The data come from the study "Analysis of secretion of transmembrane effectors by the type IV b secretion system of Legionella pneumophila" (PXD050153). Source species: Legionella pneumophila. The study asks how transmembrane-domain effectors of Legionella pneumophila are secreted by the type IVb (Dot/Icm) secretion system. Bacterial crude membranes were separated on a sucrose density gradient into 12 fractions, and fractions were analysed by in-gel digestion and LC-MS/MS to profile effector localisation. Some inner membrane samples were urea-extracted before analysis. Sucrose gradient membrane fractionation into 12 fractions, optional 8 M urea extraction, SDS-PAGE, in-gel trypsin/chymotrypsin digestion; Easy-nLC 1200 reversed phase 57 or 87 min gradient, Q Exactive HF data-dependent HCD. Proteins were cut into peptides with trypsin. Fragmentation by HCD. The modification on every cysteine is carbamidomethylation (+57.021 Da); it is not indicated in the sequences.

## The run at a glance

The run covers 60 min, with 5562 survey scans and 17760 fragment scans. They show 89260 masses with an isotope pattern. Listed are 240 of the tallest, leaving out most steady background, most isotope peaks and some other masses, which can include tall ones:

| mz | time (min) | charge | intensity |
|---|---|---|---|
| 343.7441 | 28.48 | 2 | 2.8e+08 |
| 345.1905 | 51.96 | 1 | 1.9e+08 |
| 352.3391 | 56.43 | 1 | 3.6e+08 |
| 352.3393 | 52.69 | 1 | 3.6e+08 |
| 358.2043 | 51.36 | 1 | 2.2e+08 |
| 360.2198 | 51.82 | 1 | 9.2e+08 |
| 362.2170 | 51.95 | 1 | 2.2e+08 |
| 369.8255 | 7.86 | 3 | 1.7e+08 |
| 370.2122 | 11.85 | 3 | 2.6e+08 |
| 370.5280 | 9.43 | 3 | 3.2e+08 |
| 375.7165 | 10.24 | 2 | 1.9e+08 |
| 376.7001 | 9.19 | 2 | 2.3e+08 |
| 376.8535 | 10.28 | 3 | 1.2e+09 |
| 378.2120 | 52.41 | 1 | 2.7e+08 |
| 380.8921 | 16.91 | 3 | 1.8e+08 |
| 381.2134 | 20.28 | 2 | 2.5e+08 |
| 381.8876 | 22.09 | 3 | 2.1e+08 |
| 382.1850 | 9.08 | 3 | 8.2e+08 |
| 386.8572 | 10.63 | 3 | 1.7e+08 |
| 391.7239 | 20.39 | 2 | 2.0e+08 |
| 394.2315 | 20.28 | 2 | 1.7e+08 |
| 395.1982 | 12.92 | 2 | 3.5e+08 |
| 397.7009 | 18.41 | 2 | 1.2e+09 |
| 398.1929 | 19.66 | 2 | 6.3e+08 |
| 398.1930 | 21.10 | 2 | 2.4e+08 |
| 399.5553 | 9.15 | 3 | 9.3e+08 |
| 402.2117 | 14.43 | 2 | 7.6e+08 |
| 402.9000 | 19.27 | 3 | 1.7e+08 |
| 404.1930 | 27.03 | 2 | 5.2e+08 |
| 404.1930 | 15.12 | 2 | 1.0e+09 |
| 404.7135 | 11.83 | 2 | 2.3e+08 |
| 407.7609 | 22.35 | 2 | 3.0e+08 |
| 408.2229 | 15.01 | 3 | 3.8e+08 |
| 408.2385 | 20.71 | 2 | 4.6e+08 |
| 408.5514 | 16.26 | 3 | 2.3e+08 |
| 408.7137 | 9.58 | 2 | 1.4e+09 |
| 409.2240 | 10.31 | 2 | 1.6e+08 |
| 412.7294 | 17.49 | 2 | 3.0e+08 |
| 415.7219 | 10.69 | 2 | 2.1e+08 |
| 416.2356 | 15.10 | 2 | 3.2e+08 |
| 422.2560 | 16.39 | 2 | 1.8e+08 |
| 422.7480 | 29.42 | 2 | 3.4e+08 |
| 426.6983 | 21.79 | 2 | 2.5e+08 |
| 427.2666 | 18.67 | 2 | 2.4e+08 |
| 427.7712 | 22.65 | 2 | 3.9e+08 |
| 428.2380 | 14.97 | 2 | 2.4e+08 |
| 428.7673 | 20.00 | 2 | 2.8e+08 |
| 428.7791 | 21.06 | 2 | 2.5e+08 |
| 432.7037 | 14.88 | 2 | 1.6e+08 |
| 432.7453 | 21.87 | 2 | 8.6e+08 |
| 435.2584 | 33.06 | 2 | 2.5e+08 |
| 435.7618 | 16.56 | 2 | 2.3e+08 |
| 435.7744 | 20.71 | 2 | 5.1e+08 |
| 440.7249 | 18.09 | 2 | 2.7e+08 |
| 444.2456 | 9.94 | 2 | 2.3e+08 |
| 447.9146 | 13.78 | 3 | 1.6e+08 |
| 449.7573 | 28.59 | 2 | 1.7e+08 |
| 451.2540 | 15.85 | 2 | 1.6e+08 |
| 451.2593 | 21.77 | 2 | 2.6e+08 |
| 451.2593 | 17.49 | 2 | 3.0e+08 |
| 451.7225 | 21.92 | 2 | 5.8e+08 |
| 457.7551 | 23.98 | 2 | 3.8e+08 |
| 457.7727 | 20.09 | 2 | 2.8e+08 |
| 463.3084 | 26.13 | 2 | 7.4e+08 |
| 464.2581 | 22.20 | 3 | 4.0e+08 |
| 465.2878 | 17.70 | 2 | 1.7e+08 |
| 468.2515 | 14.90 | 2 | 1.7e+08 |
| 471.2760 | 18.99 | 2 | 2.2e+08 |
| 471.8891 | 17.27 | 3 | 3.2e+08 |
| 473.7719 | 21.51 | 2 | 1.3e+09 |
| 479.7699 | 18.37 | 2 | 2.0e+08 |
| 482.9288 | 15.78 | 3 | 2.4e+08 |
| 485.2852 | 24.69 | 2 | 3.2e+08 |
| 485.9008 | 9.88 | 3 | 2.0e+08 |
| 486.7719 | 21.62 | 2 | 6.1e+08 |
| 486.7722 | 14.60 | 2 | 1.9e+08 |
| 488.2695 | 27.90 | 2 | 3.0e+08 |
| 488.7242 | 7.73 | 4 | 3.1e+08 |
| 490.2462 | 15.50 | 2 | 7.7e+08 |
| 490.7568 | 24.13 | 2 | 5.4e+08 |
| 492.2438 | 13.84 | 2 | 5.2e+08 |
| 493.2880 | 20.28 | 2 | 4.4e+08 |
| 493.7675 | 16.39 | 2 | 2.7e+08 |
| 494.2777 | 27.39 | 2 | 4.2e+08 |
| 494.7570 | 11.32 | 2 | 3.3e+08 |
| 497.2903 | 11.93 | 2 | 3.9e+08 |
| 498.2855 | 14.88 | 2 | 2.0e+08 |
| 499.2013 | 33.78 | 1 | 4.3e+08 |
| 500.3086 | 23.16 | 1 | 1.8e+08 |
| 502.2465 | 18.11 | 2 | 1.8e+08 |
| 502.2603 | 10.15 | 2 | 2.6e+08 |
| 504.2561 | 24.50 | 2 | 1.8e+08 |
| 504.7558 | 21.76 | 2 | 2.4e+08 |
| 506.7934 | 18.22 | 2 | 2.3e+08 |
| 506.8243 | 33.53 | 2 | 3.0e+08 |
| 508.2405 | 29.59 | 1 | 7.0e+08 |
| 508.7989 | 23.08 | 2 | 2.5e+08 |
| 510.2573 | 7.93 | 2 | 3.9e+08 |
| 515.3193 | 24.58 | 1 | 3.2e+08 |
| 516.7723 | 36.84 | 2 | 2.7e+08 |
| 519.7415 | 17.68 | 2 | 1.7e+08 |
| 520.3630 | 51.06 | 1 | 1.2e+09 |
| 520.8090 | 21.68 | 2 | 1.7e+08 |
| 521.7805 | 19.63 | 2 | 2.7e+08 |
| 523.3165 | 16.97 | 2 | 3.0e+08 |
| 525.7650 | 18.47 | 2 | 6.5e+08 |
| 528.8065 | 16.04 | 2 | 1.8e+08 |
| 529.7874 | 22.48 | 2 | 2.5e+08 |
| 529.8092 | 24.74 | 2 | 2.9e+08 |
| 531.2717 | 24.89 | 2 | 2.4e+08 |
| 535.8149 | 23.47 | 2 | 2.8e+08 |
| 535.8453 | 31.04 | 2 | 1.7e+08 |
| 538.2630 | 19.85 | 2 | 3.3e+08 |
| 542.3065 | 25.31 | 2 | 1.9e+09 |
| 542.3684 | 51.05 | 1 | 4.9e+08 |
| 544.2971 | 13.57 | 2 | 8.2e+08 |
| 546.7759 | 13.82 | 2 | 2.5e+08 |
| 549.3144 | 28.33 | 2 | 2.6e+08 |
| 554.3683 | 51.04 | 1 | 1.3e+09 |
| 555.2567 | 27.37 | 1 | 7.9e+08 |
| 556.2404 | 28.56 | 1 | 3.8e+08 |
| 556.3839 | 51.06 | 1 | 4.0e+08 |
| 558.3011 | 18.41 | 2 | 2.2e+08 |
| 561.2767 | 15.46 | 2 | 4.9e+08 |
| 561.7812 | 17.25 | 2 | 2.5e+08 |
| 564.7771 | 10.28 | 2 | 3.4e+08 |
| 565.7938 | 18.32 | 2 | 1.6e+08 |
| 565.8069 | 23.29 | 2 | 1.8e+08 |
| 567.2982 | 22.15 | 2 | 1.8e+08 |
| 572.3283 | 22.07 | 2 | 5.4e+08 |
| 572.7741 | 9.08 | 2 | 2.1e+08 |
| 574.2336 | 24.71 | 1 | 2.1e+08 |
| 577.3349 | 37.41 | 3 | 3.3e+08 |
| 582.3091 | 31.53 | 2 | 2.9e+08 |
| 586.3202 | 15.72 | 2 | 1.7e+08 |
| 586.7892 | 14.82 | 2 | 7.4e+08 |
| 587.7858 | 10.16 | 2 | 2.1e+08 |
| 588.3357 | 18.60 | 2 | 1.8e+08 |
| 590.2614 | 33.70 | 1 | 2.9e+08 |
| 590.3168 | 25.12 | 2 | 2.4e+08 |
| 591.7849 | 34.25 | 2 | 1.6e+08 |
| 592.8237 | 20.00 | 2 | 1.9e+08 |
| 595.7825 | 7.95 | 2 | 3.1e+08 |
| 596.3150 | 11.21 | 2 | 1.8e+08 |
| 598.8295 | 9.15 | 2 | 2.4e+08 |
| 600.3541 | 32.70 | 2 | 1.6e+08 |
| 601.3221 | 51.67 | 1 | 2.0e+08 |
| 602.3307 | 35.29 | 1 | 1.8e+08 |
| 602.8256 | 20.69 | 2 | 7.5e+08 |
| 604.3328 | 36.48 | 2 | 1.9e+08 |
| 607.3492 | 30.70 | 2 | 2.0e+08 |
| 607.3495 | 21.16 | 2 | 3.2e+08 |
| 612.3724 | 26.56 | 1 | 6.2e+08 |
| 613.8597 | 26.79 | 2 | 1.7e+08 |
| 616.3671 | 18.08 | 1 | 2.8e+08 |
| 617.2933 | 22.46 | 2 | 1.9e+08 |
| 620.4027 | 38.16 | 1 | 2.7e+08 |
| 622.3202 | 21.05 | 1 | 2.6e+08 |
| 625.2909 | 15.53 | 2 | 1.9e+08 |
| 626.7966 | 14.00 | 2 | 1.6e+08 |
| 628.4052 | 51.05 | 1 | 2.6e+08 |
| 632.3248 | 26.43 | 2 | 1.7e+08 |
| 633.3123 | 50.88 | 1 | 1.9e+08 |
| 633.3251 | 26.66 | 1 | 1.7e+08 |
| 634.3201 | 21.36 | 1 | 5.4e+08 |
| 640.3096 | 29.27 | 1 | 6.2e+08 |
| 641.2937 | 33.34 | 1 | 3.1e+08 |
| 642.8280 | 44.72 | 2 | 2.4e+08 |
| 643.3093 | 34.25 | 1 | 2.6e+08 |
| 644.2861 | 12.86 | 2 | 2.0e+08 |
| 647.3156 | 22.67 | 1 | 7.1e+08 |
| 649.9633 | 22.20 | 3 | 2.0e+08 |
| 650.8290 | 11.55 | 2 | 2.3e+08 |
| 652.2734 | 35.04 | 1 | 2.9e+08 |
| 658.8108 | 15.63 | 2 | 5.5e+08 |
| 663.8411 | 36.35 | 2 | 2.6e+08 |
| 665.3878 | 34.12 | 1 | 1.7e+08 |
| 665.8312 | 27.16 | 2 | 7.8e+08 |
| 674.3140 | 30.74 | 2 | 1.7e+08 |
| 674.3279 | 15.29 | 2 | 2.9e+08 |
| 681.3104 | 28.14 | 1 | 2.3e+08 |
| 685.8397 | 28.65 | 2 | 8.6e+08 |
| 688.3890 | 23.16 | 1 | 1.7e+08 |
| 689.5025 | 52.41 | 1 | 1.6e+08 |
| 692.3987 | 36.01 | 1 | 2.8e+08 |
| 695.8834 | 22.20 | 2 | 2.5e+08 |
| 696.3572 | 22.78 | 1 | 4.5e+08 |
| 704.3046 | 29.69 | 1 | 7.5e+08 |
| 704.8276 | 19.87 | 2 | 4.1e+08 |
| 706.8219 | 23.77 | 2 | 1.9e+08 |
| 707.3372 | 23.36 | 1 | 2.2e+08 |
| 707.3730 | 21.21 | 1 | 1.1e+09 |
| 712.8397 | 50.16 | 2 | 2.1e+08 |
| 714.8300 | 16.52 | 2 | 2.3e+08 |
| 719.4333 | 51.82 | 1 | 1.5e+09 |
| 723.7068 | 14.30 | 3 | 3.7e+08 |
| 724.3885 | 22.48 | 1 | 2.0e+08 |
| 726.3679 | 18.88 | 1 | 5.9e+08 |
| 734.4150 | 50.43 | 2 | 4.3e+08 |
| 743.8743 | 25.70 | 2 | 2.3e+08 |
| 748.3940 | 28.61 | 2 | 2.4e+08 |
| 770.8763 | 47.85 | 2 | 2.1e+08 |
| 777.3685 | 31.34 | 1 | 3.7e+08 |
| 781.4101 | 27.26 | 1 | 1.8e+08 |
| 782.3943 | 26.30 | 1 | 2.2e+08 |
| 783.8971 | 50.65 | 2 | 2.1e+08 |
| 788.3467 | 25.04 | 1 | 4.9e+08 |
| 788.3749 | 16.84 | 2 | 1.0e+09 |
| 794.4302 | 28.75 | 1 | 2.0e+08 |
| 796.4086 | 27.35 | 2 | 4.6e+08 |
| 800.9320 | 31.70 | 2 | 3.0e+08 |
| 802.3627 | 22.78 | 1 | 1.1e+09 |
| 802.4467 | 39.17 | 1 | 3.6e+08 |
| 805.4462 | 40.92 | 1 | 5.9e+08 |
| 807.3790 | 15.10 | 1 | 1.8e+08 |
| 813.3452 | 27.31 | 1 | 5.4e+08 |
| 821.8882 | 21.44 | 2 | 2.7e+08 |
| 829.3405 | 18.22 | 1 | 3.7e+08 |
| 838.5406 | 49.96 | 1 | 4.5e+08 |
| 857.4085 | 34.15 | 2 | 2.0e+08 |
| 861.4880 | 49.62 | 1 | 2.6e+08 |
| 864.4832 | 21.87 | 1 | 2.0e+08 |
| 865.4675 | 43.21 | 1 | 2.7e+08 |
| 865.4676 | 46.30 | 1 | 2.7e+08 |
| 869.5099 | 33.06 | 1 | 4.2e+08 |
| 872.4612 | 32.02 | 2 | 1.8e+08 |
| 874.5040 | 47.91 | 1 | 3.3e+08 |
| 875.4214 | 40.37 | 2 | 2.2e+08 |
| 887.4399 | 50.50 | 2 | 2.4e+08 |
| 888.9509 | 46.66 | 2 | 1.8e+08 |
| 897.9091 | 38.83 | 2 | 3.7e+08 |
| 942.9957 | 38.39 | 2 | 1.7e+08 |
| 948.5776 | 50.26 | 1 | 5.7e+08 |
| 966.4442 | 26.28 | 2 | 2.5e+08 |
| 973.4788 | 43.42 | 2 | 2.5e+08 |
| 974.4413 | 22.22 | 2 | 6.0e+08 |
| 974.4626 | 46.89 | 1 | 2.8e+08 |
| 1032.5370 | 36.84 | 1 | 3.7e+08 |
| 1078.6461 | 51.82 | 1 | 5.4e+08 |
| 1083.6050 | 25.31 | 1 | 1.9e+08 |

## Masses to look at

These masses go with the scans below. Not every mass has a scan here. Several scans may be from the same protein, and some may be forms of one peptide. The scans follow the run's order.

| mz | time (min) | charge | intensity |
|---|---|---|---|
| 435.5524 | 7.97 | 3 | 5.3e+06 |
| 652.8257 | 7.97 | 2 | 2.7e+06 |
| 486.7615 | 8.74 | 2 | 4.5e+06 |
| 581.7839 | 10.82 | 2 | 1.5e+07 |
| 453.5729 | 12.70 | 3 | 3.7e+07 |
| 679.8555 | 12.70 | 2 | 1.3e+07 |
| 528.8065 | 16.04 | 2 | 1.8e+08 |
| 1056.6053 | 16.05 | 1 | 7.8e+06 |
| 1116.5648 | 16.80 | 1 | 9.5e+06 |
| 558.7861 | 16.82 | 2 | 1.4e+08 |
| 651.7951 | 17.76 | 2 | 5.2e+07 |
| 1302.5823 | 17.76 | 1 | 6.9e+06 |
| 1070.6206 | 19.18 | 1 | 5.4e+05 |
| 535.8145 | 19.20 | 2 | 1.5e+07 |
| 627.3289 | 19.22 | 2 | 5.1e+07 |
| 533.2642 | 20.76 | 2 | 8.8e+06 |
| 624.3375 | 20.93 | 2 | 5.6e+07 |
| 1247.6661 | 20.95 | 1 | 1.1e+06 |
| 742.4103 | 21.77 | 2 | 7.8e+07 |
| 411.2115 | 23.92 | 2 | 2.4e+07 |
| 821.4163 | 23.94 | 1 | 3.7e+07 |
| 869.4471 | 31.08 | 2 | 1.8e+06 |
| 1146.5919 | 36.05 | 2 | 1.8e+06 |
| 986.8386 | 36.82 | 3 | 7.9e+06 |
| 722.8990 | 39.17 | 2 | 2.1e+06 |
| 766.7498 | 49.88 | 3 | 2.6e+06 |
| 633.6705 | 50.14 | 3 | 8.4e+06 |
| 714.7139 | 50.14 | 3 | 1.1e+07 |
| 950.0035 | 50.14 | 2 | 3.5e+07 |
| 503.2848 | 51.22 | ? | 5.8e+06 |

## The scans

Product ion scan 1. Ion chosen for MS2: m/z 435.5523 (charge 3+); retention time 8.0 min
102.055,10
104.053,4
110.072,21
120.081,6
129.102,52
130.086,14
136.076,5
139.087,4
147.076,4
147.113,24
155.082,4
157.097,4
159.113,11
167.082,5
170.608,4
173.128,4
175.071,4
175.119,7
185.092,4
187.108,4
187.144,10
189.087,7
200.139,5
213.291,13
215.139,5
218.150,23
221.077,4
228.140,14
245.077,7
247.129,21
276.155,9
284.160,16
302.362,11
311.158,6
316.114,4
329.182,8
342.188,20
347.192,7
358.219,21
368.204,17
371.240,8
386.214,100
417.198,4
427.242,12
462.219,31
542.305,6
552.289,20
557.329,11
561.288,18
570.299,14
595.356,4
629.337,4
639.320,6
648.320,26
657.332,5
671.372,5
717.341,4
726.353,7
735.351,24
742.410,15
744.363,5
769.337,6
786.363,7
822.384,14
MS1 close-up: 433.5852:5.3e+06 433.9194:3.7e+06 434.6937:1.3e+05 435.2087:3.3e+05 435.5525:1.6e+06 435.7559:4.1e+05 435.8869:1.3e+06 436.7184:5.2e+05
Putative peptide: RGATPSSSVDEAK
P(correct): 0.99
Alternatives: none in contention
Interpreted peaks: immonium E = 102.055, y1-H2O = 129.102, y1-NH3 = 130.086, int(SS-CO) = 147.076, y1 = 147.113, int(PS-CO) = 157.097, int(SV-CO) = 159.113, int(PS-H2O) = 167.082, int(SS) = 175.071, int(PS) = 185.092, int(SV) = 187.108, y2-H2O = 200.139, y2 = 218.150, int(DE) = 245.077, int(DEA) = 316.114, y3-H2O = 329.182, y3 = 347.192, a4 = 358.219, b4-H2O = 368.204, b4 = 386.214, y4 = 462.219, a6 = 542.305, b6-H2O = 552.289, y5 = 561.288, b6 = 570.299, a7 = 629.337, b7-H2O = 639.320, y6 = 648.320, b7 = 657.332, y7-H2O = 717.341, b8-H2O = 726.353, y7 = 735.351, b8 = 744.363, y8 = 822.384

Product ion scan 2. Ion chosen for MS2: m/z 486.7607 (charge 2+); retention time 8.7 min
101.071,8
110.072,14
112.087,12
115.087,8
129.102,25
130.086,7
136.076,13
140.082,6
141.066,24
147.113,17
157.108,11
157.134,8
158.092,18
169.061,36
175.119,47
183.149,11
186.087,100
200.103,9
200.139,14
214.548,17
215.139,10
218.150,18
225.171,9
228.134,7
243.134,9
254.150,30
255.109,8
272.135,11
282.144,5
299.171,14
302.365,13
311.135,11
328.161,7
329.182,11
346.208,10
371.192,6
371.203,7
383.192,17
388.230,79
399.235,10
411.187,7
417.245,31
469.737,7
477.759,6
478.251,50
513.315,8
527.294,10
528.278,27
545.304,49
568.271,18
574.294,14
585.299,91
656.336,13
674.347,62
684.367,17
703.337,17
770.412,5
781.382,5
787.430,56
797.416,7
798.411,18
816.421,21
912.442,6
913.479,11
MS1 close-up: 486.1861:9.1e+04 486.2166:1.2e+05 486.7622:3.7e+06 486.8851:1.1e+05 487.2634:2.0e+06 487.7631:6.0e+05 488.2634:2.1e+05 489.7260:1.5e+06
Putative peptide: ANLQ(+0.98)QAQAK
P(correct): 0.99
Alternatives: none in contention
Interpreted peaks: immonium Q = 101.071, y1-H2O = 129.102, y1-NH3 = 130.086, y1 = 147.113, a2 = 158.092, b2-NH3 = 169.061, b2 = 186.087, int(QA) = 200.103, y2-H2O = 200.139, int(LQ(+0.98)-CO) = 215.139, y2 = 218.150, int(NL) = 228.134, int(LQ(+0.98)) = 243.134, b3-NH3 = 282.144, b3 = 299.171, int(QAQ) = 328.161, y3-NH3 = 329.182, y3 = 346.208, int(LQ(+0.98)Q) = 371.192, y4-H2O = 399.235, b4-NH3 = 411.187, y4 = 417.245, y5-NH3 = 528.278, y5 = 545.304, y6 = 674.347, y7 = 787.430

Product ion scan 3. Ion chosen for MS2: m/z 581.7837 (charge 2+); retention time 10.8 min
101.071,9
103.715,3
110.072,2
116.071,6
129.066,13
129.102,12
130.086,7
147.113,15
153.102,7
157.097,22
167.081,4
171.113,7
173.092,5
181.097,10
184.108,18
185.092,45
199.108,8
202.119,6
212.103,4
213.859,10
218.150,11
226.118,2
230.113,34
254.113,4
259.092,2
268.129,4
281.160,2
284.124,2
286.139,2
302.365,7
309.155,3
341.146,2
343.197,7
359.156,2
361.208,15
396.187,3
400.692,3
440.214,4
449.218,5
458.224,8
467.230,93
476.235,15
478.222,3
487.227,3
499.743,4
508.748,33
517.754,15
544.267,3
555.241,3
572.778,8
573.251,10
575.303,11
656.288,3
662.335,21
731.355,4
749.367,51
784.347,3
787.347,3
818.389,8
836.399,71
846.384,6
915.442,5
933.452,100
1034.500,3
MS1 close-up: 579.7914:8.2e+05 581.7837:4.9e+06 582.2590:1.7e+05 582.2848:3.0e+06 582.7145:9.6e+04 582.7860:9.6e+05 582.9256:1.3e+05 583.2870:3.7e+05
Putative peptide: GATPSSSVDE(+14.02)AK
P(correct): 0.90
Alternatives: none in contention
Interpreted peaks: a2 = 101.071, b2 = 129.066, y1-H2O = 129.102, y1-NH3 = 130.086, y1 = 147.113, int(PS-CO) = 157.097, int(PS-H2O) = 167.081, int(TP-CO) = 171.113, int(AT) = 173.092, int(TP-H2O) = 181.097, int(PS) = 185.092, int(TP) = 199.108, a3 = 202.119, b3-H2O = 212.103, y2 = 218.150, b3 = 230.113, int(DE(+14.02)) = 259.092, int(TPS-H2O) = 268.129, int(TPS) = 286.139, b4-H2O = 309.155, y3-H2O = 343.197, int(PSSS) = 359.156, y3 = 361.208, b5-H2O = 396.187, y4-H2O = 458.224, y9^2 = 467.230, y4 = 476.235, y10-H2O^2 = 508.748, y10^2 = 517.754, y11-H2O^2 = 544.267, precursor-H2O^2 = 572.778, int(PSSSVD) = 573.251, y5 = 575.303, y6 = 662.335, y7-H2O = 731.355, y7 = 749.367, b9-H2O = 784.347, y8-H2O = 818.389, y8 = 836.399, y9-H2O = 915.442, y9 = 933.452, y10 = 1034.500

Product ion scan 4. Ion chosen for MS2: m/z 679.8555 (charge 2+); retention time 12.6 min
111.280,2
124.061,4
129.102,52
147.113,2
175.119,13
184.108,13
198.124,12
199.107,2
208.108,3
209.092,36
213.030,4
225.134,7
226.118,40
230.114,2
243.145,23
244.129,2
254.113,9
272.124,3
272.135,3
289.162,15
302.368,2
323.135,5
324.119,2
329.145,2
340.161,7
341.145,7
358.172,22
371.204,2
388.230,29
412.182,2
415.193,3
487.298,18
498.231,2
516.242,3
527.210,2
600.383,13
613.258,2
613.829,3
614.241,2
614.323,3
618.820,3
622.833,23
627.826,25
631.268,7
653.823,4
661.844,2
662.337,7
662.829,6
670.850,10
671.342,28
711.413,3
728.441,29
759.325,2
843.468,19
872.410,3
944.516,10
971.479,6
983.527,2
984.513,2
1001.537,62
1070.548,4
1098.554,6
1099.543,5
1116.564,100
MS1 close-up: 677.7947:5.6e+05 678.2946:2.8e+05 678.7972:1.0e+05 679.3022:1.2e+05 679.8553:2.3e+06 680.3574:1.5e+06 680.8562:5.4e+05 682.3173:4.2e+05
Putative peptide: NKDGTDQLVVNR
P(correct): 0.99
Alternatives: none in contention
Interpreted peaks: y1 = 175.119, b2-H2O = 225.134, b2-NH3 = 226.118, b2 = 243.145, int(KD) = 244.129, y2-NH3 = 272.135, y2 = 289.162, b3-H2O = 340.161, b3-NH3 = 341.145, b3 = 358.172, y3-NH3 = 371.204, y3 = 388.230, b4 = 415.193, y4 = 487.298, b5-H2O = 498.231, b5 = 516.242, y5 = 600.383, b6-H2O = 613.258, y11-H2O^2 = 613.829, b6-NH3 = 614.241, y11-NH3^2 = 614.323, y11^2 = 622.833, b6 = 631.268, precursor-H2O^2 = 670.850, precursor-NH3^2 = 671.342, y6-NH3 = 711.413, y6 = 728.441, b7 = 759.325, y7 = 843.468, b8 = 872.410, y8 = 944.516, b9 = 971.479, y9-H2O = 983.527, y9-NH3 = 984.513, y9 = 1001.537, b10 = 1070.548, y10-H2O = 1098.554, y10-NH3 = 1099.543, y10 = 1116.564

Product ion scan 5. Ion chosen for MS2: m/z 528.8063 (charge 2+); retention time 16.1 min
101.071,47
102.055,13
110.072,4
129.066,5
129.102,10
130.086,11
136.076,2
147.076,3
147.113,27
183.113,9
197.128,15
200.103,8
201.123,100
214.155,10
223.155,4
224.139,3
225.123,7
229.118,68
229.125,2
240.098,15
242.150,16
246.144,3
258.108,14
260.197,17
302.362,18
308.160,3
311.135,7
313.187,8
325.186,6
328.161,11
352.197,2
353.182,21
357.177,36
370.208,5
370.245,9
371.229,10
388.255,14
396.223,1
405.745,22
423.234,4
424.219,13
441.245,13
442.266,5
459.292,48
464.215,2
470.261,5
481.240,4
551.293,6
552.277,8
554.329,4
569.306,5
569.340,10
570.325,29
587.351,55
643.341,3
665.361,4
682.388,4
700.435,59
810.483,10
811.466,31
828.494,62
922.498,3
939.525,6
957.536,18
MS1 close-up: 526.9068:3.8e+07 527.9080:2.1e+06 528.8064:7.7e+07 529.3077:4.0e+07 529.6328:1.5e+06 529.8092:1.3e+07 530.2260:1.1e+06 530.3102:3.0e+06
Putative peptide: VEQIQAQIK
P(correct): 0.99
Alternatives: none in contention
Interpreted peaks: immonium Q = 101.071, immonium E = 102.055, y1-H2O = 129.102, y1-NH3 = 130.086, y1 = 147.113, int(QA) = 200.103, a2 = 201.123, int(QI-CO) = 214.155, b2 = 229.118, int(EQ-H2O) = 240.098, int(QI) = 242.150, int(EQ) = 258.108, y2 = 260.197, int(IQA) = 313.187, int(QAQ) = 328.161, b3 = 357.177, int(QIQ) = 370.208, y3-H2O = 370.245, y3-NH3 = 371.229, y3 = 388.255, int(QIQA) = 441.245, y4-NH3 = 442.266, y4 = 459.292, b4 = 470.261, y5-NH3 = 570.325, y5 = 587.351, y6 = 700.435, y7-NH3 = 811.466, y7 = 828.494, y8-H2O = 939.525, y8 = 957.536

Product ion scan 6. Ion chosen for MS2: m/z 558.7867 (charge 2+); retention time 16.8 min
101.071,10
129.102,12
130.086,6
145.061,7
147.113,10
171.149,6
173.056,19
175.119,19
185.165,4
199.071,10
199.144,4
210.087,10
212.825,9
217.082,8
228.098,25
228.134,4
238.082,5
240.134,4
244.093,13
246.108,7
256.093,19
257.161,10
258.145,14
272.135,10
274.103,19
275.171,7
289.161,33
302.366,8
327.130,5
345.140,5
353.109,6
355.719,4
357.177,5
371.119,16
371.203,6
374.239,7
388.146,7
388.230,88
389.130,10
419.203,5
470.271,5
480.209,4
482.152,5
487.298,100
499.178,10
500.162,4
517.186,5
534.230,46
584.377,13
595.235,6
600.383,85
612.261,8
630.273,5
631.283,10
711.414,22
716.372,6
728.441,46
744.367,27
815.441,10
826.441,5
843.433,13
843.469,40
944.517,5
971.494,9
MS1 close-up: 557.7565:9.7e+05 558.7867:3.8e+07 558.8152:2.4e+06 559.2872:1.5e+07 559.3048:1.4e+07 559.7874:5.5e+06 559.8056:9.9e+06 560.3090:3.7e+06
Against scan 4, this peptide measures about 242.14 Da lighter. The peaks in common include that scan's y1, y2, y3, y4, y5, y6, y7 and y8. Shifted by that mass: scan 4's b4 to 173.056 (b2 here), b5 to 274.103 (b3 here), b6 to 389.130 (b4 here), b7 to 517.186 (b5 here), b8 to 630.273 (b6 here).
Putative peptide: DGTDQLVVNR
P(correct): 0.99
Alternatives: none in contention
Interpreted peaks: immonium Q = 101.071, a2 = 145.061, int(VV-CO) = 171.149, b2 = 173.056, y1 = 175.119, int(TD-H2O) = 199.071, int(VV) = 199.144, int(TD) = 217.082, int(DQ) = 244.093, a3 = 246.108, b3-H2O = 256.093, y2-NH3 = 272.135, b3 = 274.103, y2 = 289.161, int(TDQ-H2O) = 327.130, int(TDQ) = 345.140, int(DQL) = 357.177, b4-H2O = 371.119, y3-NH3 = 371.203, y3 = 388.230, b4 = 389.130, y4-NH3 = 470.271, y4 = 487.298, b5-H2O = 499.178, b5-NH3 = 500.162, b5 = 517.186, y5 = 600.383, b6-H2O = 612.261, b6 = 630.273, y6-NH3 = 711.414, y6 = 728.441, y7-NH3 = 826.441, y7 = 843.469, y8 = 944.517

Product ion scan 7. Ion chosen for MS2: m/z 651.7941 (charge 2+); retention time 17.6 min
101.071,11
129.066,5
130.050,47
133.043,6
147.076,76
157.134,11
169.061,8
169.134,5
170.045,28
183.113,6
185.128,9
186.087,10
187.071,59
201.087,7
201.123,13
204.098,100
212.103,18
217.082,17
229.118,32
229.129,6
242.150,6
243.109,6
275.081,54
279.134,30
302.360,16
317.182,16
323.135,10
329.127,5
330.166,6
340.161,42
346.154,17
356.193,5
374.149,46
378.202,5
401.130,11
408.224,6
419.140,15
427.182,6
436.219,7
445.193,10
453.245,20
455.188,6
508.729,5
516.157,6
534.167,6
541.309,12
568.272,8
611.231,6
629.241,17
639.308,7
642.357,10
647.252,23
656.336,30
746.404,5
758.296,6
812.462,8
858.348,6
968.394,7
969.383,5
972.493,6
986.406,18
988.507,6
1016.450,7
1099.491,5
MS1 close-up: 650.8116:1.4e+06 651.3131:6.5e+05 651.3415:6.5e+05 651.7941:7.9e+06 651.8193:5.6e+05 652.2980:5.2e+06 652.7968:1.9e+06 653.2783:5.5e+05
Putative peptide: LDTDSDPNQLGQ
P(correct): 0.99
Alternatives: none in contention
Interpreted peaks: immonium Q = 101.071, y1-H2O = 129.066, y1-NH3 = 130.050, y1 = 147.076, y2-H2O = 186.087, y2-NH3 = 187.071, a2 = 201.123, y2 = 204.098, int(PN) = 212.103, int(DT) = 217.082, b2 = 229.118, int(QL) = 242.150, int(NQ) = 243.109, y3 = 317.182, b3 = 330.166, int(PNQ) = 340.161, int(NQL) = 356.193, int(DTDS) = 419.140, b4-H2O = 427.182, b4 = 445.193, int(PNQL) = 453.245, int(DPNQ) = 455.188, b6-H2O = 629.241, y6-NH3 = 639.308, b6 = 647.252, y6 = 656.336, b8 = 858.348, b9-H2O = 968.394, b9-NH3 = 969.383, b9 = 986.406, b10 = 1099.491

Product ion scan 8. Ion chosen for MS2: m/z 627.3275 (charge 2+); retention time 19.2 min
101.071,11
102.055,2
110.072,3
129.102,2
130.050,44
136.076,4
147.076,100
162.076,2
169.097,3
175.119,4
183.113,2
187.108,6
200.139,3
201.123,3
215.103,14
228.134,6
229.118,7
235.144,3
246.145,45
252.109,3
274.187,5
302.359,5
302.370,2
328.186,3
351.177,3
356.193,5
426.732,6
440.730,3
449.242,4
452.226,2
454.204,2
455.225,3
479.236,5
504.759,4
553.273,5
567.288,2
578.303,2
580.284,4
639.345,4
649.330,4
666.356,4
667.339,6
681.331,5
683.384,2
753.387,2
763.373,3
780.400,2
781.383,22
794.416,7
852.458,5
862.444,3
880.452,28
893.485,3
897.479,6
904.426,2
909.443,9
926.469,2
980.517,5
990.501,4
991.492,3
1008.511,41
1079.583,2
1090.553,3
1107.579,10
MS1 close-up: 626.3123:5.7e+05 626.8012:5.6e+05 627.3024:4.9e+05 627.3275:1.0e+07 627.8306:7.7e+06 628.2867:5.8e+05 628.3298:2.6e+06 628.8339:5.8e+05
Putative peptide: VDLTTHNVQVQ
P(correct): 0.99
Alternatives: none in contention
Interpreted peaks: immonium Q = 101.071, immonium H = 110.072, y1-NH3 = 130.050, y1 = 147.076, a2 = 187.108, b2 = 215.103, y2-H2O = 228.134, y2-NH3 = 229.118, y2 = 246.145, int(HN) = 252.109, b3 = 328.186, int(HNV) = 351.177, y3-H2O = 356.193, b8^2 = 440.730, int(THNV) = 452.226, int(TTHN) = 454.204, y8-NH3^2 = 455.225, int(HNVQ) = 479.236, b9^2 = 504.759, a6 = 639.345, b6-H2O = 649.330, b6 = 667.339, a7 = 753.387, b7-H2O = 763.373, b7 = 781.383, a8 = 852.458, b8-H2O = 862.444, b8 = 880.452, y8-NH3 = 909.443, y8 = 926.469, a9 = 980.517, b9-H2O = 990.501, b9-NH3 = 991.492, b9 = 1008.511, a10 = 1079.583, b10-NH3 = 1090.553, b10 = 1107.579

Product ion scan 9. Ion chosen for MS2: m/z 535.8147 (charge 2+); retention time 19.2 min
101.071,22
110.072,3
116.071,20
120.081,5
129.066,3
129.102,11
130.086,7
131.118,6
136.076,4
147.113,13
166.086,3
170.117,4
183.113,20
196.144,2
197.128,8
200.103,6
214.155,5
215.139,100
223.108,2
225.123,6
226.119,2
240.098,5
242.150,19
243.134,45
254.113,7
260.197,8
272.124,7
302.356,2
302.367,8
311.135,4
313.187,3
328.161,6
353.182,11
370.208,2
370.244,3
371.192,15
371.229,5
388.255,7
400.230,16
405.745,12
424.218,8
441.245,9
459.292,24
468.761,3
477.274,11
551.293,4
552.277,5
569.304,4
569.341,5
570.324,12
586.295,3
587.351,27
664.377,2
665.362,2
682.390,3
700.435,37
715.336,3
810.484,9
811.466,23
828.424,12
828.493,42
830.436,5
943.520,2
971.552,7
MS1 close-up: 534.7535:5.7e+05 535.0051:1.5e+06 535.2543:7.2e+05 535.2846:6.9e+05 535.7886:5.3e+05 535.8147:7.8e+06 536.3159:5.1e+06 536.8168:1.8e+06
Relative to scan 5, the neutral mass is about 14.02 Da heavier. Recurring here: that scan's y1, y2, y3, y4, y5, y6 and y7. Moved by the same mass: scan 5's b2 to 243.134, b3 to 371.192, y8 to 971.552.
Putative peptide: VE(+14.02)QIQAQIK
P(correct): 0.90
Alternatives: none in contention
Interpreted peaks: immonium Q = 101.071, y1-H2O = 129.102, y1-NH3 = 130.086, y1 = 147.113, int(QA) = 200.103, int(QI-CO) = 214.155, a2 = 215.139, b2-H2O = 225.123, int(QI) = 242.150, b2 = 243.134, int(E(+14.02)Q-H2O) = 254.113, y2 = 260.197, int(E(+14.02)Q) = 272.124, int(IQA) = 313.187, int(QAQ) = 328.161, b3-H2O = 353.182, int(QIQ) = 370.208, y3-H2O = 370.244, b3 = 371.192, y3-NH3 = 371.229, y3 = 388.255, int(QIQA) = 441.245, y4 = 459.292, y8-H2O^2 = 477.274, y5-NH3 = 570.324, y5 = 587.351, b6-H2O = 665.362, y6 = 700.435, y7-NH3 = 811.466, y7 = 828.493, y8 = 971.552

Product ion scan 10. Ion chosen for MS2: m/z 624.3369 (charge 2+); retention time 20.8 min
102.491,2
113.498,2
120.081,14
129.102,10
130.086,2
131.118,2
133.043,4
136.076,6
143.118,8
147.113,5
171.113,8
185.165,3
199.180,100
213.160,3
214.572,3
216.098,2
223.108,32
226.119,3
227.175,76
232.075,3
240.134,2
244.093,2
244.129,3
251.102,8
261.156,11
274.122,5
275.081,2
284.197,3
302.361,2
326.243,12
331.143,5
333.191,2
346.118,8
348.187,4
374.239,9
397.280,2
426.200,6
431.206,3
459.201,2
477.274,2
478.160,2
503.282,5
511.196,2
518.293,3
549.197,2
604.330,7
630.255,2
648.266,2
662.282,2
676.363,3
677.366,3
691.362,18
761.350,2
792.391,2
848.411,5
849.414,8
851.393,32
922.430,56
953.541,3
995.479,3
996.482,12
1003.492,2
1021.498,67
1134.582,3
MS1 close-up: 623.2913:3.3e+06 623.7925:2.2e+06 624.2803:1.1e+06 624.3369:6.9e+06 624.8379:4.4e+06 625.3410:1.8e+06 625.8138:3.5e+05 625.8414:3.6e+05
Putative peptide: LIVACSTELNK
P(correct): 0.99
Alternatives: none in contention
Interpreted peaks: y1-H2O = 129.102, y1-NH3 = 130.086, immonium C(cam) = 133.043, int(VA-CO) = 143.118, y1 = 147.113, int(VA) = 171.113, int(IV-CO) = 185.165, a2 = 199.180, int(IV) = 213.160, b2 = 227.175, int(AC) = 232.075, y2-NH3 = 244.129, y2 = 261.156, int(IVA) = 284.197, b3 = 326.243, int(VAC) = 331.143, y3 = 374.239, b4 = 397.280, y7^2 = 426.200, int(CSTE) = 478.160, y4 = 503.282, y5 = 604.330, y6 = 691.362, y7 = 851.393, y8 = 922.430, y9-H2O = 1003.492, y9 = 1021.498, y10 = 1134.582

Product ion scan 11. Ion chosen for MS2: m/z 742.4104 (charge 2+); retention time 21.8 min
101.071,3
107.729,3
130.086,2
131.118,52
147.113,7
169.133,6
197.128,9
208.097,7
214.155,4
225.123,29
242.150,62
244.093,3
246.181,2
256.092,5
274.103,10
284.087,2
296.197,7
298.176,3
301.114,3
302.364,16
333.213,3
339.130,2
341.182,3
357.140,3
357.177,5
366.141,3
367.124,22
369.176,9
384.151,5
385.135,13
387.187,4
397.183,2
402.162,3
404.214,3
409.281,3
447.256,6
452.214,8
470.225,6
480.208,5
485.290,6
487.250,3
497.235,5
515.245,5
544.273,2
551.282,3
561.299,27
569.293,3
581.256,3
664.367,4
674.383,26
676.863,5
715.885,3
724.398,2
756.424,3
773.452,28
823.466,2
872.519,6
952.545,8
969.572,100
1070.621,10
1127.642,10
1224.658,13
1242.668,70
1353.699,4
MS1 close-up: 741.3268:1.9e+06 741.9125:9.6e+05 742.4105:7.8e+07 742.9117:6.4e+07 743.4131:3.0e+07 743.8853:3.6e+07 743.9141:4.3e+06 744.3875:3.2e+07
Putative peptide: LQN(+0.98)GTPVVINNSVK
P(correct): 0.99
Alternatives: none in contention
Interpreted peaks: immonium Q = 101.071, y1-NH3 = 130.086, y1 = 147.113, int(PV-CO) = 169.133, int(PV) = 197.128, a2 = 214.155, b2-NH3 = 225.123, b2 = 242.150, int(QN(+0.98)) = 244.093, y2 = 246.181, int(N(+0.98)GT-H2O) = 256.092, int(N(+0.98)GT) = 274.103, int(PVV) = 296.197, int(TPV) = 298.176, int(QN(+0.98)G) = 301.114, y3 = 333.213, b3 = 357.177, int(QN(+0.98)GT) = 402.162, int(PVVI) = 409.281, y4 = 447.256, y9^2 = 485.290, a5 = 487.250, b5-H2O = 497.235, b5 = 515.245, y5-NH3 = 544.273, y5 = 561.299, y6 = 674.383, y13-H2O^2 = 676.863, y7-NH3 = 756.424, y7 = 773.452, y8 = 872.519, y9-NH3 = 952.545, y9 = 969.572, y10 = 1070.621, y11 = 1127.642, y12-H2O = 1224.658, y12 = 1242.668, y13-NH3 = 1353.699

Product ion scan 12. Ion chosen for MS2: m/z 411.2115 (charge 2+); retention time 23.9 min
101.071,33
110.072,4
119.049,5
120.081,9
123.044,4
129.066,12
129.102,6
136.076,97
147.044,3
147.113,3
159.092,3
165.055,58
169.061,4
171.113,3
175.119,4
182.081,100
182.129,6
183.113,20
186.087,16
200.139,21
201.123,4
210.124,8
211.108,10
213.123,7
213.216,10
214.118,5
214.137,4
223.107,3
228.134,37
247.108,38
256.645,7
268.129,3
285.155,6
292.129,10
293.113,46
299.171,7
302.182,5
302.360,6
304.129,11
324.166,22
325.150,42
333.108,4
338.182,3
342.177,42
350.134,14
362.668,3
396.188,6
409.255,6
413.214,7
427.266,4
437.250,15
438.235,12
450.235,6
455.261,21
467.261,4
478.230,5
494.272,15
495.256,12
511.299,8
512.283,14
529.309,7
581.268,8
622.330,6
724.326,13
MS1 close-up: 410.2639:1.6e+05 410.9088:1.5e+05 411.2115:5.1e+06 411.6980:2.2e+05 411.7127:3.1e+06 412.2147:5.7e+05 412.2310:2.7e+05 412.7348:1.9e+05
Putative peptide: QVNLGQY
P(correct): 0.99
Alternatives: none in contention
Interpreted peaks: a1 = 101.071, immonium Y = 136.076, int(LG) = 171.113, y1 = 182.081, int(GQ) = 186.087, a2 = 200.139, b2-H2O = 210.124, b2-NH3 = 211.108, int(VN) = 214.118, b2 = 228.134, int(NLG) = 285.155, y2-H2O = 292.129, y2-NH3 = 293.113, int(LGQ) = 299.171, b3-H2O = 324.166, b3-NH3 = 325.150, b3 = 342.177, y3-NH3 = 350.134, int(NLGQ) = 413.214, a4 = 427.266, b4-H2O = 437.250, b4-NH3 = 438.235, b4 = 455.261, b5-H2O = 494.272, b5-NH3 = 495.256, b5 = 512.283, b6-H2O = 622.330

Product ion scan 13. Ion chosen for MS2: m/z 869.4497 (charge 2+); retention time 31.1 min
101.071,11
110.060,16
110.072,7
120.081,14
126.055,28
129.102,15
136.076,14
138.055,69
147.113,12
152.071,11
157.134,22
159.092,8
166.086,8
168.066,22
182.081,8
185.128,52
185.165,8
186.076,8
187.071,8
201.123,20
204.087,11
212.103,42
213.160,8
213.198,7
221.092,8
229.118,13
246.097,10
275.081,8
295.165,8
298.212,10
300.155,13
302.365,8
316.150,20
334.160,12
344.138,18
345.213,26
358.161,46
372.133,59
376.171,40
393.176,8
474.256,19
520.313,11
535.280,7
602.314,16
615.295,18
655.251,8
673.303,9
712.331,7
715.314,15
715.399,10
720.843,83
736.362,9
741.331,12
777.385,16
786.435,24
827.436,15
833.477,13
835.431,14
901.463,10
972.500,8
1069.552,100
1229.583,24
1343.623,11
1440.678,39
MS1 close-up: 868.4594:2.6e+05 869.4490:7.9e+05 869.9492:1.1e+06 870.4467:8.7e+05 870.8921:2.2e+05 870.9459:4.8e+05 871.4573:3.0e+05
Putative peptide: ALLPNCPADAIQEPTK
P(correct): 0.99
Alternatives: none in contention
Interpreted peaks: immonium Q = 101.071, y1-H2O = 129.102, y1 = 147.113, a2 = 157.134, b2 = 185.128, int(AD) = 187.071, int(PN) = 212.103, int(NC) = 275.081, b3 = 298.212, int(DAI) = 300.155, y3 = 345.213, int(PNC) = 372.133, y4 = 474.256, y10^2 = 535.280, y5 = 602.314, y11^2 = 615.295, int(PNCPAD) = 655.251, y13-NH3^2 = 712.331, y6 = 715.399, y13^2 = 720.843, y14^2 = 777.385, y7 = 786.435, y8 = 901.463, y9 = 972.500, y10 = 1069.552, y11 = 1229.583, y12 = 1343.623, y13 = 1440.678

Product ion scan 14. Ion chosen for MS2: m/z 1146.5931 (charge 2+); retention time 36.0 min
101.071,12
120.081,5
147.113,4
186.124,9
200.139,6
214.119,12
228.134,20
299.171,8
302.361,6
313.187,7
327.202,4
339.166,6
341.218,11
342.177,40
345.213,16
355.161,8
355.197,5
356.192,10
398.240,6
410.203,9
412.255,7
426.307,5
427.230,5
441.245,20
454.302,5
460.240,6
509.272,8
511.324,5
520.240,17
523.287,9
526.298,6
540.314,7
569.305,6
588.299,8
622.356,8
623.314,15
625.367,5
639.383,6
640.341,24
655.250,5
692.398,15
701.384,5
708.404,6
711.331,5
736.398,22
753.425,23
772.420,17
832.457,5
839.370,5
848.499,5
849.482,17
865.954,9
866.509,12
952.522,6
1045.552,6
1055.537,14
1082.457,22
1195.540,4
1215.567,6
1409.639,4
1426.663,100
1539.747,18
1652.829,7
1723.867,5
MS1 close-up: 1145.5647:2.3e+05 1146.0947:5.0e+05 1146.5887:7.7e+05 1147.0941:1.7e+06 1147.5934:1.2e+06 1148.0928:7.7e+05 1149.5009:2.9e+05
Putative peptide: NVQVQALLPNCPADAIQDPTK
P(correct): 0.90
Alternatives: none in contention
Interpreted peaks: immonium Q = 101.071, y1 = 147.113, a2 = 186.124, int(VQ-CO) = 200.139, b2 = 214.119, int(VQ) = 228.134, int(VQA) = 299.171, int(QAL) = 313.187, y3-H2O = 327.202, b3 = 342.177, y3 = 345.213, int(PADA) = 355.161, int(QVQ) = 356.192, int(VQAL) = 412.255, int(QVQA) = 427.230, b4 = 441.245, y4 = 460.240, b5 = 569.305, y5 = 588.299, b6-NH3 = 623.314, b6 = 640.341, int(PNCPAD) = 655.250, y6 = 701.384, b7-NH3 = 736.398, b7 = 753.425, y7 = 772.420, b8-H2O = 848.499, b8-NH3 = 849.482, b8 = 866.509, y10 = 1055.537, y11 = 1215.567, y13-NH3 = 1409.639, y13 = 1426.663, y14 = 1539.747, y15 = 1652.829, y16 = 1723.867

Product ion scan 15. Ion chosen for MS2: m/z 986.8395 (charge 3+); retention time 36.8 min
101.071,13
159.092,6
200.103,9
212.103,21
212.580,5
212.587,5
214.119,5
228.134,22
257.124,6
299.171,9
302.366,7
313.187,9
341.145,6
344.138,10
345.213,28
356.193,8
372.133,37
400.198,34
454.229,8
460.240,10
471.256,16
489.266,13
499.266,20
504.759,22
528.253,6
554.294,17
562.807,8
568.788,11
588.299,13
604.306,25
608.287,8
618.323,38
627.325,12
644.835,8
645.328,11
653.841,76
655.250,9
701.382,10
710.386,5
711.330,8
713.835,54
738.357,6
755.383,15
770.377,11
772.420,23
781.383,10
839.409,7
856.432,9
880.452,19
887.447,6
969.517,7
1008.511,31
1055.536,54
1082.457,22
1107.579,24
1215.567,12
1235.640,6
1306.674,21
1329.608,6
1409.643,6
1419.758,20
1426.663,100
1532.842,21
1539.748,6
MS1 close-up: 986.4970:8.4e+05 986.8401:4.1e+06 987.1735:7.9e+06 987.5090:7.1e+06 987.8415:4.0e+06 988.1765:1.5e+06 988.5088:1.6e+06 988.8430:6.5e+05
Relative to scan 14, this peptide measures about 666.33 Da heavier. Shared peaks include that scan's y4, y5, y6, y7, y10, y11, y13 and y14. Shifted by that mass: that scan's b2 to 880.452 (b8 here), b3 to 1008.511 (b9 here), b4 to 1107.579 (b10 here), b5 to 1235.640 (b11 here), b6 to 1306.674 (b12 here).
Putative peptide: VDLTTHNVQVQALLPNCPADAIQDPTK
P(correct): 0.99
Alternatives: none in contention
Interpreted peaks: immonium Q = 101.071, int(QA) = 200.103, int(PN) = 212.103, int(NV) = 214.119, int(VQ) = 228.134, int(VQA) = 299.171, int(QAL) = 313.187, int(QDP) = 341.145, y3 = 345.213, int(QVQ) = 356.193, int(PNC) = 372.133, int(IQDP) = 454.229, y4 = 460.240, b9^2 = 504.759, b10^2 = 554.294, y5 = 588.299, y11^2 = 608.287, b11^2 = 618.323, b12-H2O^2 = 644.835, b12-NH3^2 = 645.328, b12^2 = 653.841, int(PNCPAD) = 655.250, y6 = 701.382, b13^2 = 710.386, y13^2 = 713.835, y14^2 = 770.377, y7 = 772.420, b7 = 781.383, b8 = 880.452, y8 = 887.447, b9 = 1008.511, y10 = 1055.536, b10 = 1107.579, y11 = 1215.567, b11 = 1235.640, b12 = 1306.674, y12 = 1329.608, y13-NH3 = 1409.643, b13 = 1419.758, y13 = 1426.663, b14 = 1532.842, y14 = 1539.748

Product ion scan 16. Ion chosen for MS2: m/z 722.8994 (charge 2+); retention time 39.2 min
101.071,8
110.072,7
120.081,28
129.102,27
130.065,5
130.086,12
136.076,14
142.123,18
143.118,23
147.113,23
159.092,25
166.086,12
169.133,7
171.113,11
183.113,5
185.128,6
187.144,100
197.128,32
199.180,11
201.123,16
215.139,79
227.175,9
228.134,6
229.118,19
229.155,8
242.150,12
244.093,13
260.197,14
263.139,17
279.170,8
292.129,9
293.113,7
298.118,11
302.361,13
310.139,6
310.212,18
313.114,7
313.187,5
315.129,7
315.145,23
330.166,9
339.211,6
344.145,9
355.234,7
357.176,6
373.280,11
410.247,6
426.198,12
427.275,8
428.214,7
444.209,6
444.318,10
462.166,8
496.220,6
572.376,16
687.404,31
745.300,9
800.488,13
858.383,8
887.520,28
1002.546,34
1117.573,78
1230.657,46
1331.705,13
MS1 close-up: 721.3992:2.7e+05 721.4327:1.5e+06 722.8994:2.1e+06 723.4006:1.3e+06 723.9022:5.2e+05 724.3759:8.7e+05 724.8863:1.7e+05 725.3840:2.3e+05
Putative peptide: ITIDDSIDQALLK
P(correct): 0.99
Alternatives: none in contention
Interpreted peaks: immonium Q = 101.071, y1-H2O = 129.102, y1-NH3 = 130.086, y1 = 147.113, int(SI-H2O) = 183.113, int(AL) = 185.128, a2 = 187.144, b2-H2O = 197.128, int(LL-CO) = 199.180, int(SI) = 201.123, b2 = 215.139, int(LL) = 227.175, int(ID) = 229.118, int(DQ) = 244.093, y2 = 260.197, b3-H2O = 310.212, int(QAL) = 313.187, int(DQA) = 315.129, int(TID) = 330.166, int(IDD) = 344.145, int(IDQ) = 357.176, y3 = 373.280, int(IDQA) = 428.214, int(SIDQ) = 444.209, y4 = 444.318, y5 = 572.376, y6 = 687.404, y7 = 800.488, y8 = 887.520, y9 = 1002.546, y10 = 1117.573, y11 = 1230.657, y12 = 1331.705

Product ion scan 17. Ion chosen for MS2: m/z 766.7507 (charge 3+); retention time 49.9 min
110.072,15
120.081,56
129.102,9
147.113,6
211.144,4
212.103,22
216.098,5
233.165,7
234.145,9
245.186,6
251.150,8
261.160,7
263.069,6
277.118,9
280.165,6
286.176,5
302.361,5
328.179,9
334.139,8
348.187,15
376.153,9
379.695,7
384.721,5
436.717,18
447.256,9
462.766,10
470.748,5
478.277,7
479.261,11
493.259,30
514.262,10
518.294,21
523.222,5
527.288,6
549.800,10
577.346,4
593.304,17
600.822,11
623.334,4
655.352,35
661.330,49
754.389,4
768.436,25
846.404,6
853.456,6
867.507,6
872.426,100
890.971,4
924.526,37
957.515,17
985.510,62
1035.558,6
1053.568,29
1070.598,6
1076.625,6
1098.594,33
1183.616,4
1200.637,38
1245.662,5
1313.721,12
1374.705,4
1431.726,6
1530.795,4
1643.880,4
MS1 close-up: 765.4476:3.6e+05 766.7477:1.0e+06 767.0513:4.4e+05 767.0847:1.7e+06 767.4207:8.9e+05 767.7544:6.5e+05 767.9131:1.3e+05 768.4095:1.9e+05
Putative peptide: RVEEFPNILFEGVIHAVNSK
P(correct): 0.99
Alternatives: none in contention
Interpreted peaks: immonium H = 110.072, b2-NH3^2 = 120.081, y1-H2O = 129.102, y1 = 147.113, int(PN) = 212.103, int(LF-CO) = 233.165, y2 = 234.145, int(IH) = 251.150, int(LF) = 261.160, int(EF) = 277.118, y6^2 = 328.179, int(FEG) = 334.139, y3 = 348.187, b6^2 = 379.695, y7^2 = 384.721, b7^2 = 436.717, y4 = 447.256, y9^2 = 462.766, b8^2 = 493.259, b4 = 514.262, y5 = 518.294, y10^2 = 527.288, b9^2 = 549.800, y11^2 = 600.822, b10^2 = 623.334, y6 = 655.352, b5 = 661.330, y7 = 768.436, y8 = 867.507, b7 = 872.426, b15^2 = 890.971, y9 = 924.526, y17^2 = 957.515, b8 = 985.510, y10-H2O = 1035.558, y10 = 1053.568, a9 = 1070.598, b9 = 1098.594, y11-NH3 = 1183.616, y11 = 1200.637, b10 = 1245.662, y12 = 1313.721, b11 = 1374.705, b12 = 1431.726, b13 = 1530.795, b14 = 1643.880

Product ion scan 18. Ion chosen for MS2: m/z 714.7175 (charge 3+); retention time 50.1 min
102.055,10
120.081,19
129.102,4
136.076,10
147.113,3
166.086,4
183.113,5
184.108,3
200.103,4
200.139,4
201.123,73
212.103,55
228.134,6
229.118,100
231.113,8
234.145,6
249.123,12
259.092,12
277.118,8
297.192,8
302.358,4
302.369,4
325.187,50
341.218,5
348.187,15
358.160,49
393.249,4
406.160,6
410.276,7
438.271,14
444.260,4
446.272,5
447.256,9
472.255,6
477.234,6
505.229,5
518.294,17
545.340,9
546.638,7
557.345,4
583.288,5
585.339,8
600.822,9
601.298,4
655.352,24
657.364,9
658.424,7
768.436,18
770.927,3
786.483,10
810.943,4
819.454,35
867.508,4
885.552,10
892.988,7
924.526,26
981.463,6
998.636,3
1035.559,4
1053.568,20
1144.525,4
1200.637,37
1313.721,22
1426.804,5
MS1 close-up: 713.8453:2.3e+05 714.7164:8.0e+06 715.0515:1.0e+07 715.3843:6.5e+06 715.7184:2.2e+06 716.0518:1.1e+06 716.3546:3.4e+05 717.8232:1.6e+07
Compared with scan 17, this peptide measures about 156.10 Da lighter. The peaks in common include that scan's y6, y7, y8, y9, y10, y11, y11^2 and y12. Moved by the same mass: that scan's b4 to 358.160 (b3 here), b5 to 505.229 (b4 here).
Putative peptide: VEEFPNILFEGVIHAVNSK
P(correct): 0.90
Alternatives: none in contention
Interpreted peaks: immonium E = 102.055, immonium F = 120.081, y1-H2O = 129.102, y1 = 147.113, y3-NH3^2 = 166.086, int(PN-CO) = 184.108, int(NI-CO) = 200.139, a2 = 201.123, int(PN) = 212.103, int(NI) = 228.134, b2 = 229.118, y2 = 234.145, int(EF-CO) = 249.123, int(EE) = 259.092, int(EF) = 277.118, int(PNI) = 325.187, int(NIL) = 341.218, y3 = 348.187, b3 = 358.160, int(EEF) = 406.160, int(PNIL) = 438.271, y4 = 447.256, int(FPNI) = 472.255, a4 = 477.234, b4 = 505.229, y5 = 518.294, int(PNILF) = 585.339, y11^2 = 600.822, y6 = 655.352, y12^2 = 657.364, y7 = 768.436, y14^2 = 770.927, y15-NH3^2 = 810.943, y15^2 = 819.454, y8 = 867.508, y16^2 = 892.988, y9 = 924.526, y10-H2O = 1035.559, y10 = 1053.568, y11 = 1200.637, y12 = 1313.721, y13 = 1426.804

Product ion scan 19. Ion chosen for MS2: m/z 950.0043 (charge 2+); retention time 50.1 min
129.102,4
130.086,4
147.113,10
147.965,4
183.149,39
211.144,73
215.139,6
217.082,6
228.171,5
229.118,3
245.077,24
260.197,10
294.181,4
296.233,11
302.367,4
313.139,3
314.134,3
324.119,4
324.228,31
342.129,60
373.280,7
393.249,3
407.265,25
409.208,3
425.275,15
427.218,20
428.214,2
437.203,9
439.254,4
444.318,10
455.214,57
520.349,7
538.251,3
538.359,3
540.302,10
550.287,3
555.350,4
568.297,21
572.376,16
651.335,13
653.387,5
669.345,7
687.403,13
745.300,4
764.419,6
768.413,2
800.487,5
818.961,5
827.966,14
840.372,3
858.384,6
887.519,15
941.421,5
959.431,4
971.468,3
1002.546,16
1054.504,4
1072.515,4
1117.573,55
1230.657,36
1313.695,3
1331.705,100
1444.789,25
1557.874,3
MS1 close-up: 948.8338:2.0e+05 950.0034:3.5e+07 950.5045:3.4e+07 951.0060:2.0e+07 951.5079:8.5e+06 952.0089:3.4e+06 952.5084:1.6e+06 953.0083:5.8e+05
Compared with scan 16, this peptide measures about 454.21 Da heavier. Shared peaks include scan 16's y5, y6, y7, y8, y9, y10, y11 and y12. Moved by the same mass: that scan's b2 to 669.345 (b6 here).
Putative peptide: DEPLITIDDSIDQALLK
P(correct): 0.99
Alternatives: none in contention
Interpreted peaks: y1-H2O = 129.102, y1-NH3 = 130.086, y1 = 147.113, int(PL-CO) = 183.149, int(PL) = 211.144, int(IT) = 215.139, a2 = 217.082, int(ID) = 229.118, b2 = 245.077, y2 = 260.197, a3 = 314.134, b3-H2O = 324.119, int(PLI) = 324.228, b3 = 342.129, y3 = 373.280, int(PLIT) = 425.275, a4 = 427.218, int(IDQA) = 428.214, b4-H2O = 437.203, y4 = 444.318, b4 = 455.214, int(PLITI) = 538.359, a5 = 540.302, b5-H2O = 550.287, y5-NH3 = 555.350, b5 = 568.297, y5 = 572.376, b6-H2O = 651.335, int(PLITID) = 653.387, b6 = 669.345, y6 = 687.403, b7-H2O = 764.419, y7 = 800.487, y15-H2O^2 = 818.961, y15^2 = 827.966, y8 = 887.519, y9 = 1002.546, y10 = 1117.573, y11 = 1230.657, y12-H2O = 1313.695, y12 = 1331.705, y13 = 1444.789, y14 = 1557.874

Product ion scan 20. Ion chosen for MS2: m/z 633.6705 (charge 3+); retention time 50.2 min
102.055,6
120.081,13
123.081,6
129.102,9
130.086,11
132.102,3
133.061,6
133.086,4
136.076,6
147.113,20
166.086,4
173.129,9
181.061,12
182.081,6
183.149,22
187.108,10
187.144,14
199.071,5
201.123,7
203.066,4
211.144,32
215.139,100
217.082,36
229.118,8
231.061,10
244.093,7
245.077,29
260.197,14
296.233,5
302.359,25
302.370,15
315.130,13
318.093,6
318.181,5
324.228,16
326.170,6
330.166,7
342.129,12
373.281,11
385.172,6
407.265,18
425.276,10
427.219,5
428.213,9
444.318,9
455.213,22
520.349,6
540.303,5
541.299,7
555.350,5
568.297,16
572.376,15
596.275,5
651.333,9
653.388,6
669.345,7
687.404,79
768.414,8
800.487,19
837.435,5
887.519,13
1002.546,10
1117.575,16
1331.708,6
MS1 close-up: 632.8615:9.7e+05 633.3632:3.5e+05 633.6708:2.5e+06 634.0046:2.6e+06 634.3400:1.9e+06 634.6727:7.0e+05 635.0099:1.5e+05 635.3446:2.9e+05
The same neutral mass as scan 19, at another charge and at about the same time. Recurring here: scan 19's y4, y5, y6, y7, y8, y9, y10 and y12.
Putative peptide: DEPLITIDDSIDQALLK
P(correct): 0.99
Alternatives: none in contention
Interpreted peaks: immonium E = 102.055, y1-H2O = 129.102, y1-NH3 = 130.086, y1 = 147.113, int(SI-CO) = 173.129, int(PL-CO) = 183.149, y3^2 = 187.144, int(SI) = 201.123, int(DS) = 203.066, int(PL) = 211.144, int(IT) = 215.139, a2 = 217.082, int(ID) = 229.118, int(DD) = 231.061, int(DQ) = 244.093, b2 = 245.077, y2 = 260.197, int(DQA) = 315.130, int(DDS) = 318.093, int(PLI) = 324.228, int(TID) = 330.166, b3 = 342.129, y3 = 373.281, int(PLIT) = 425.276, a4 = 427.219, int(IDQA) = 428.213, y4 = 444.318, b4 = 455.213, a5 = 540.303, y5-NH3 = 555.350, b5 = 568.297, y5 = 572.376, b6-H2O = 651.333, int(PLITID) = 653.388, b6 = 669.345, y6 = 687.404, y7 = 800.487, y8 = 887.519, y9 = 1002.546, y10 = 1117.575, y12 = 1331.708

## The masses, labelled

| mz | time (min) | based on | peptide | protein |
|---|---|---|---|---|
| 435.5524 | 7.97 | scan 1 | RGATPSSSVDEAK | Efflux RND transporter periplasmic adaptor subunit (A0AAN5PQV9) |
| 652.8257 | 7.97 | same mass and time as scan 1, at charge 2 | RGATPSSSVDEAK | Efflux RND transporter periplasmic adaptor subunit (A0AAN5PQV9) |
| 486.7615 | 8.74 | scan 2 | ANLQ(+0.98)QAQAK | Efflux RND transporter periplasmic adaptor subunit (A0AAN5PQV9) |
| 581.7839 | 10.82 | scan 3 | GATPSSSVDE(+14.02)AK | Efflux RND transporter periplasmic adaptor subunit (A0AAN5PQV9) |
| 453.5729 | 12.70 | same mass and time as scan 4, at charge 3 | NKDGTDQLVVNR | Efflux RND transporter periplasmic adaptor subunit (A0AAN5PQV9) |
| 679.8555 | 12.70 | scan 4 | NKDGTDQLVVNR | Efflux RND transporter periplasmic adaptor subunit (A0AAN5PQV9) |
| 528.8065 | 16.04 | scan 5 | VEQIQAQIK | Efflux RND transporter periplasmic adaptor subunit (A0AAN5PQV9) |
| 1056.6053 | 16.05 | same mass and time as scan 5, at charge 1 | VEQIQAQIK | Efflux RND transporter periplasmic adaptor subunit (A0AAN5PQV9) |
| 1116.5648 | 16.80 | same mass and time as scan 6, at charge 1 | DGTDQLVVNR | Efflux RND transporter periplasmic adaptor subunit (A0AAN5PQV9) |
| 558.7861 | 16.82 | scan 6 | DGTDQLVVNR | Efflux RND transporter periplasmic adaptor subunit (A0AAN5PQV9) |
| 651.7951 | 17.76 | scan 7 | LDTDSDPNQLGQ | Efflux RND transporter periplasmic adaptor subunit (A0AAN5PQV9) |
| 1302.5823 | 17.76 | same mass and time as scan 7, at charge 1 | LDTDSDPNQLGQ | Efflux RND transporter periplasmic adaptor subunit (A0AAN5PQV9) |
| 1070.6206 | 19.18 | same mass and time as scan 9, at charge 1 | VE(+14.02)QIQAQIK | Efflux RND transporter periplasmic adaptor subunit (A0AAN5PQV9) |
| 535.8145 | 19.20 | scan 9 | VE(+14.02)QIQAQIK | Efflux RND transporter periplasmic adaptor subunit (A0AAN5PQV9) |
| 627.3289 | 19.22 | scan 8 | VDLTTHNVQVQ | Efflux RND transporter periplasmic adaptor subunit (A0AAN5PQV9) |
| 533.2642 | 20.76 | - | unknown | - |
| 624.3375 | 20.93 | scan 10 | LIVACSTELNK | Efflux RND transporter periplasmic adaptor subunit (A0AAN5PQV9) |
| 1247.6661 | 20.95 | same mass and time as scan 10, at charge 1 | LIVACSTELNK | Efflux RND transporter periplasmic adaptor subunit (A0AAN5PQV9) |
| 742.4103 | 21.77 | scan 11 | LQN(+0.98)GTPVVINNSVK | Efflux RND transporter periplasmic adaptor subunit (A0AAN5PQV9) |
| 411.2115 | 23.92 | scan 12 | QVNLGQY | Efflux RND transporter periplasmic adaptor subunit (A0AAN5PQV9) |
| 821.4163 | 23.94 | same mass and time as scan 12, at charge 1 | QVNLGQY | Efflux RND transporter periplasmic adaptor subunit (A0AAN5PQV9) |
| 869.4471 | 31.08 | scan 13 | ALLPNCPADAIQEPTK | a variant or close relative of Efflux RND transporter periplasmic adaptor subunit (A0AAN5PQV9) |
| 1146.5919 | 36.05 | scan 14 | NVQVQALLPNCPADAIQDPTK | Efflux RND transporter periplasmic adaptor subunit (A0AAN5PQV9) |
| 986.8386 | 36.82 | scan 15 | VDLTTHNVQVQALLPNCPADAIQDPTK | Efflux RND transporter periplasmic adaptor subunit (A0AAN5PQV9) |
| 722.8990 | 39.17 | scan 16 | ITIDDSIDQALLK | Efflux RND transporter periplasmic adaptor subunit (A0AAN5PQV9) |
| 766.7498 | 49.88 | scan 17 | RVEEFPNILFEGVIHAVNSK | Efflux RND transporter periplasmic adaptor subunit (A0AAN5PQV9) |
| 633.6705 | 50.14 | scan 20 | DEPLITIDDSIDQALLK | Efflux RND transporter periplasmic adaptor subunit (A0AAN5PQV9) |
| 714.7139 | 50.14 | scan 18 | VEEFPNILFEGVIHAVNSK | Efflux RND transporter periplasmic adaptor subunit (A0AAN5PQV9) |
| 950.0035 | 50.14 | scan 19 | DEPLITIDDSIDQALLK | Efflux RND transporter periplasmic adaptor subunit (A0AAN5PQV9) |
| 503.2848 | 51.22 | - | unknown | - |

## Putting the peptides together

- Scans 1, 2, 3, 4, 5, 6, 7, 8, 9, 10, 11, 12, 13, 14, 15, 16, 17, 18, 19 and 20: 18 peptides of Efflux RND transporter periplasmic adaptor subunit (JBK99_12765, A0AAN5PQV9) or of its close relatives.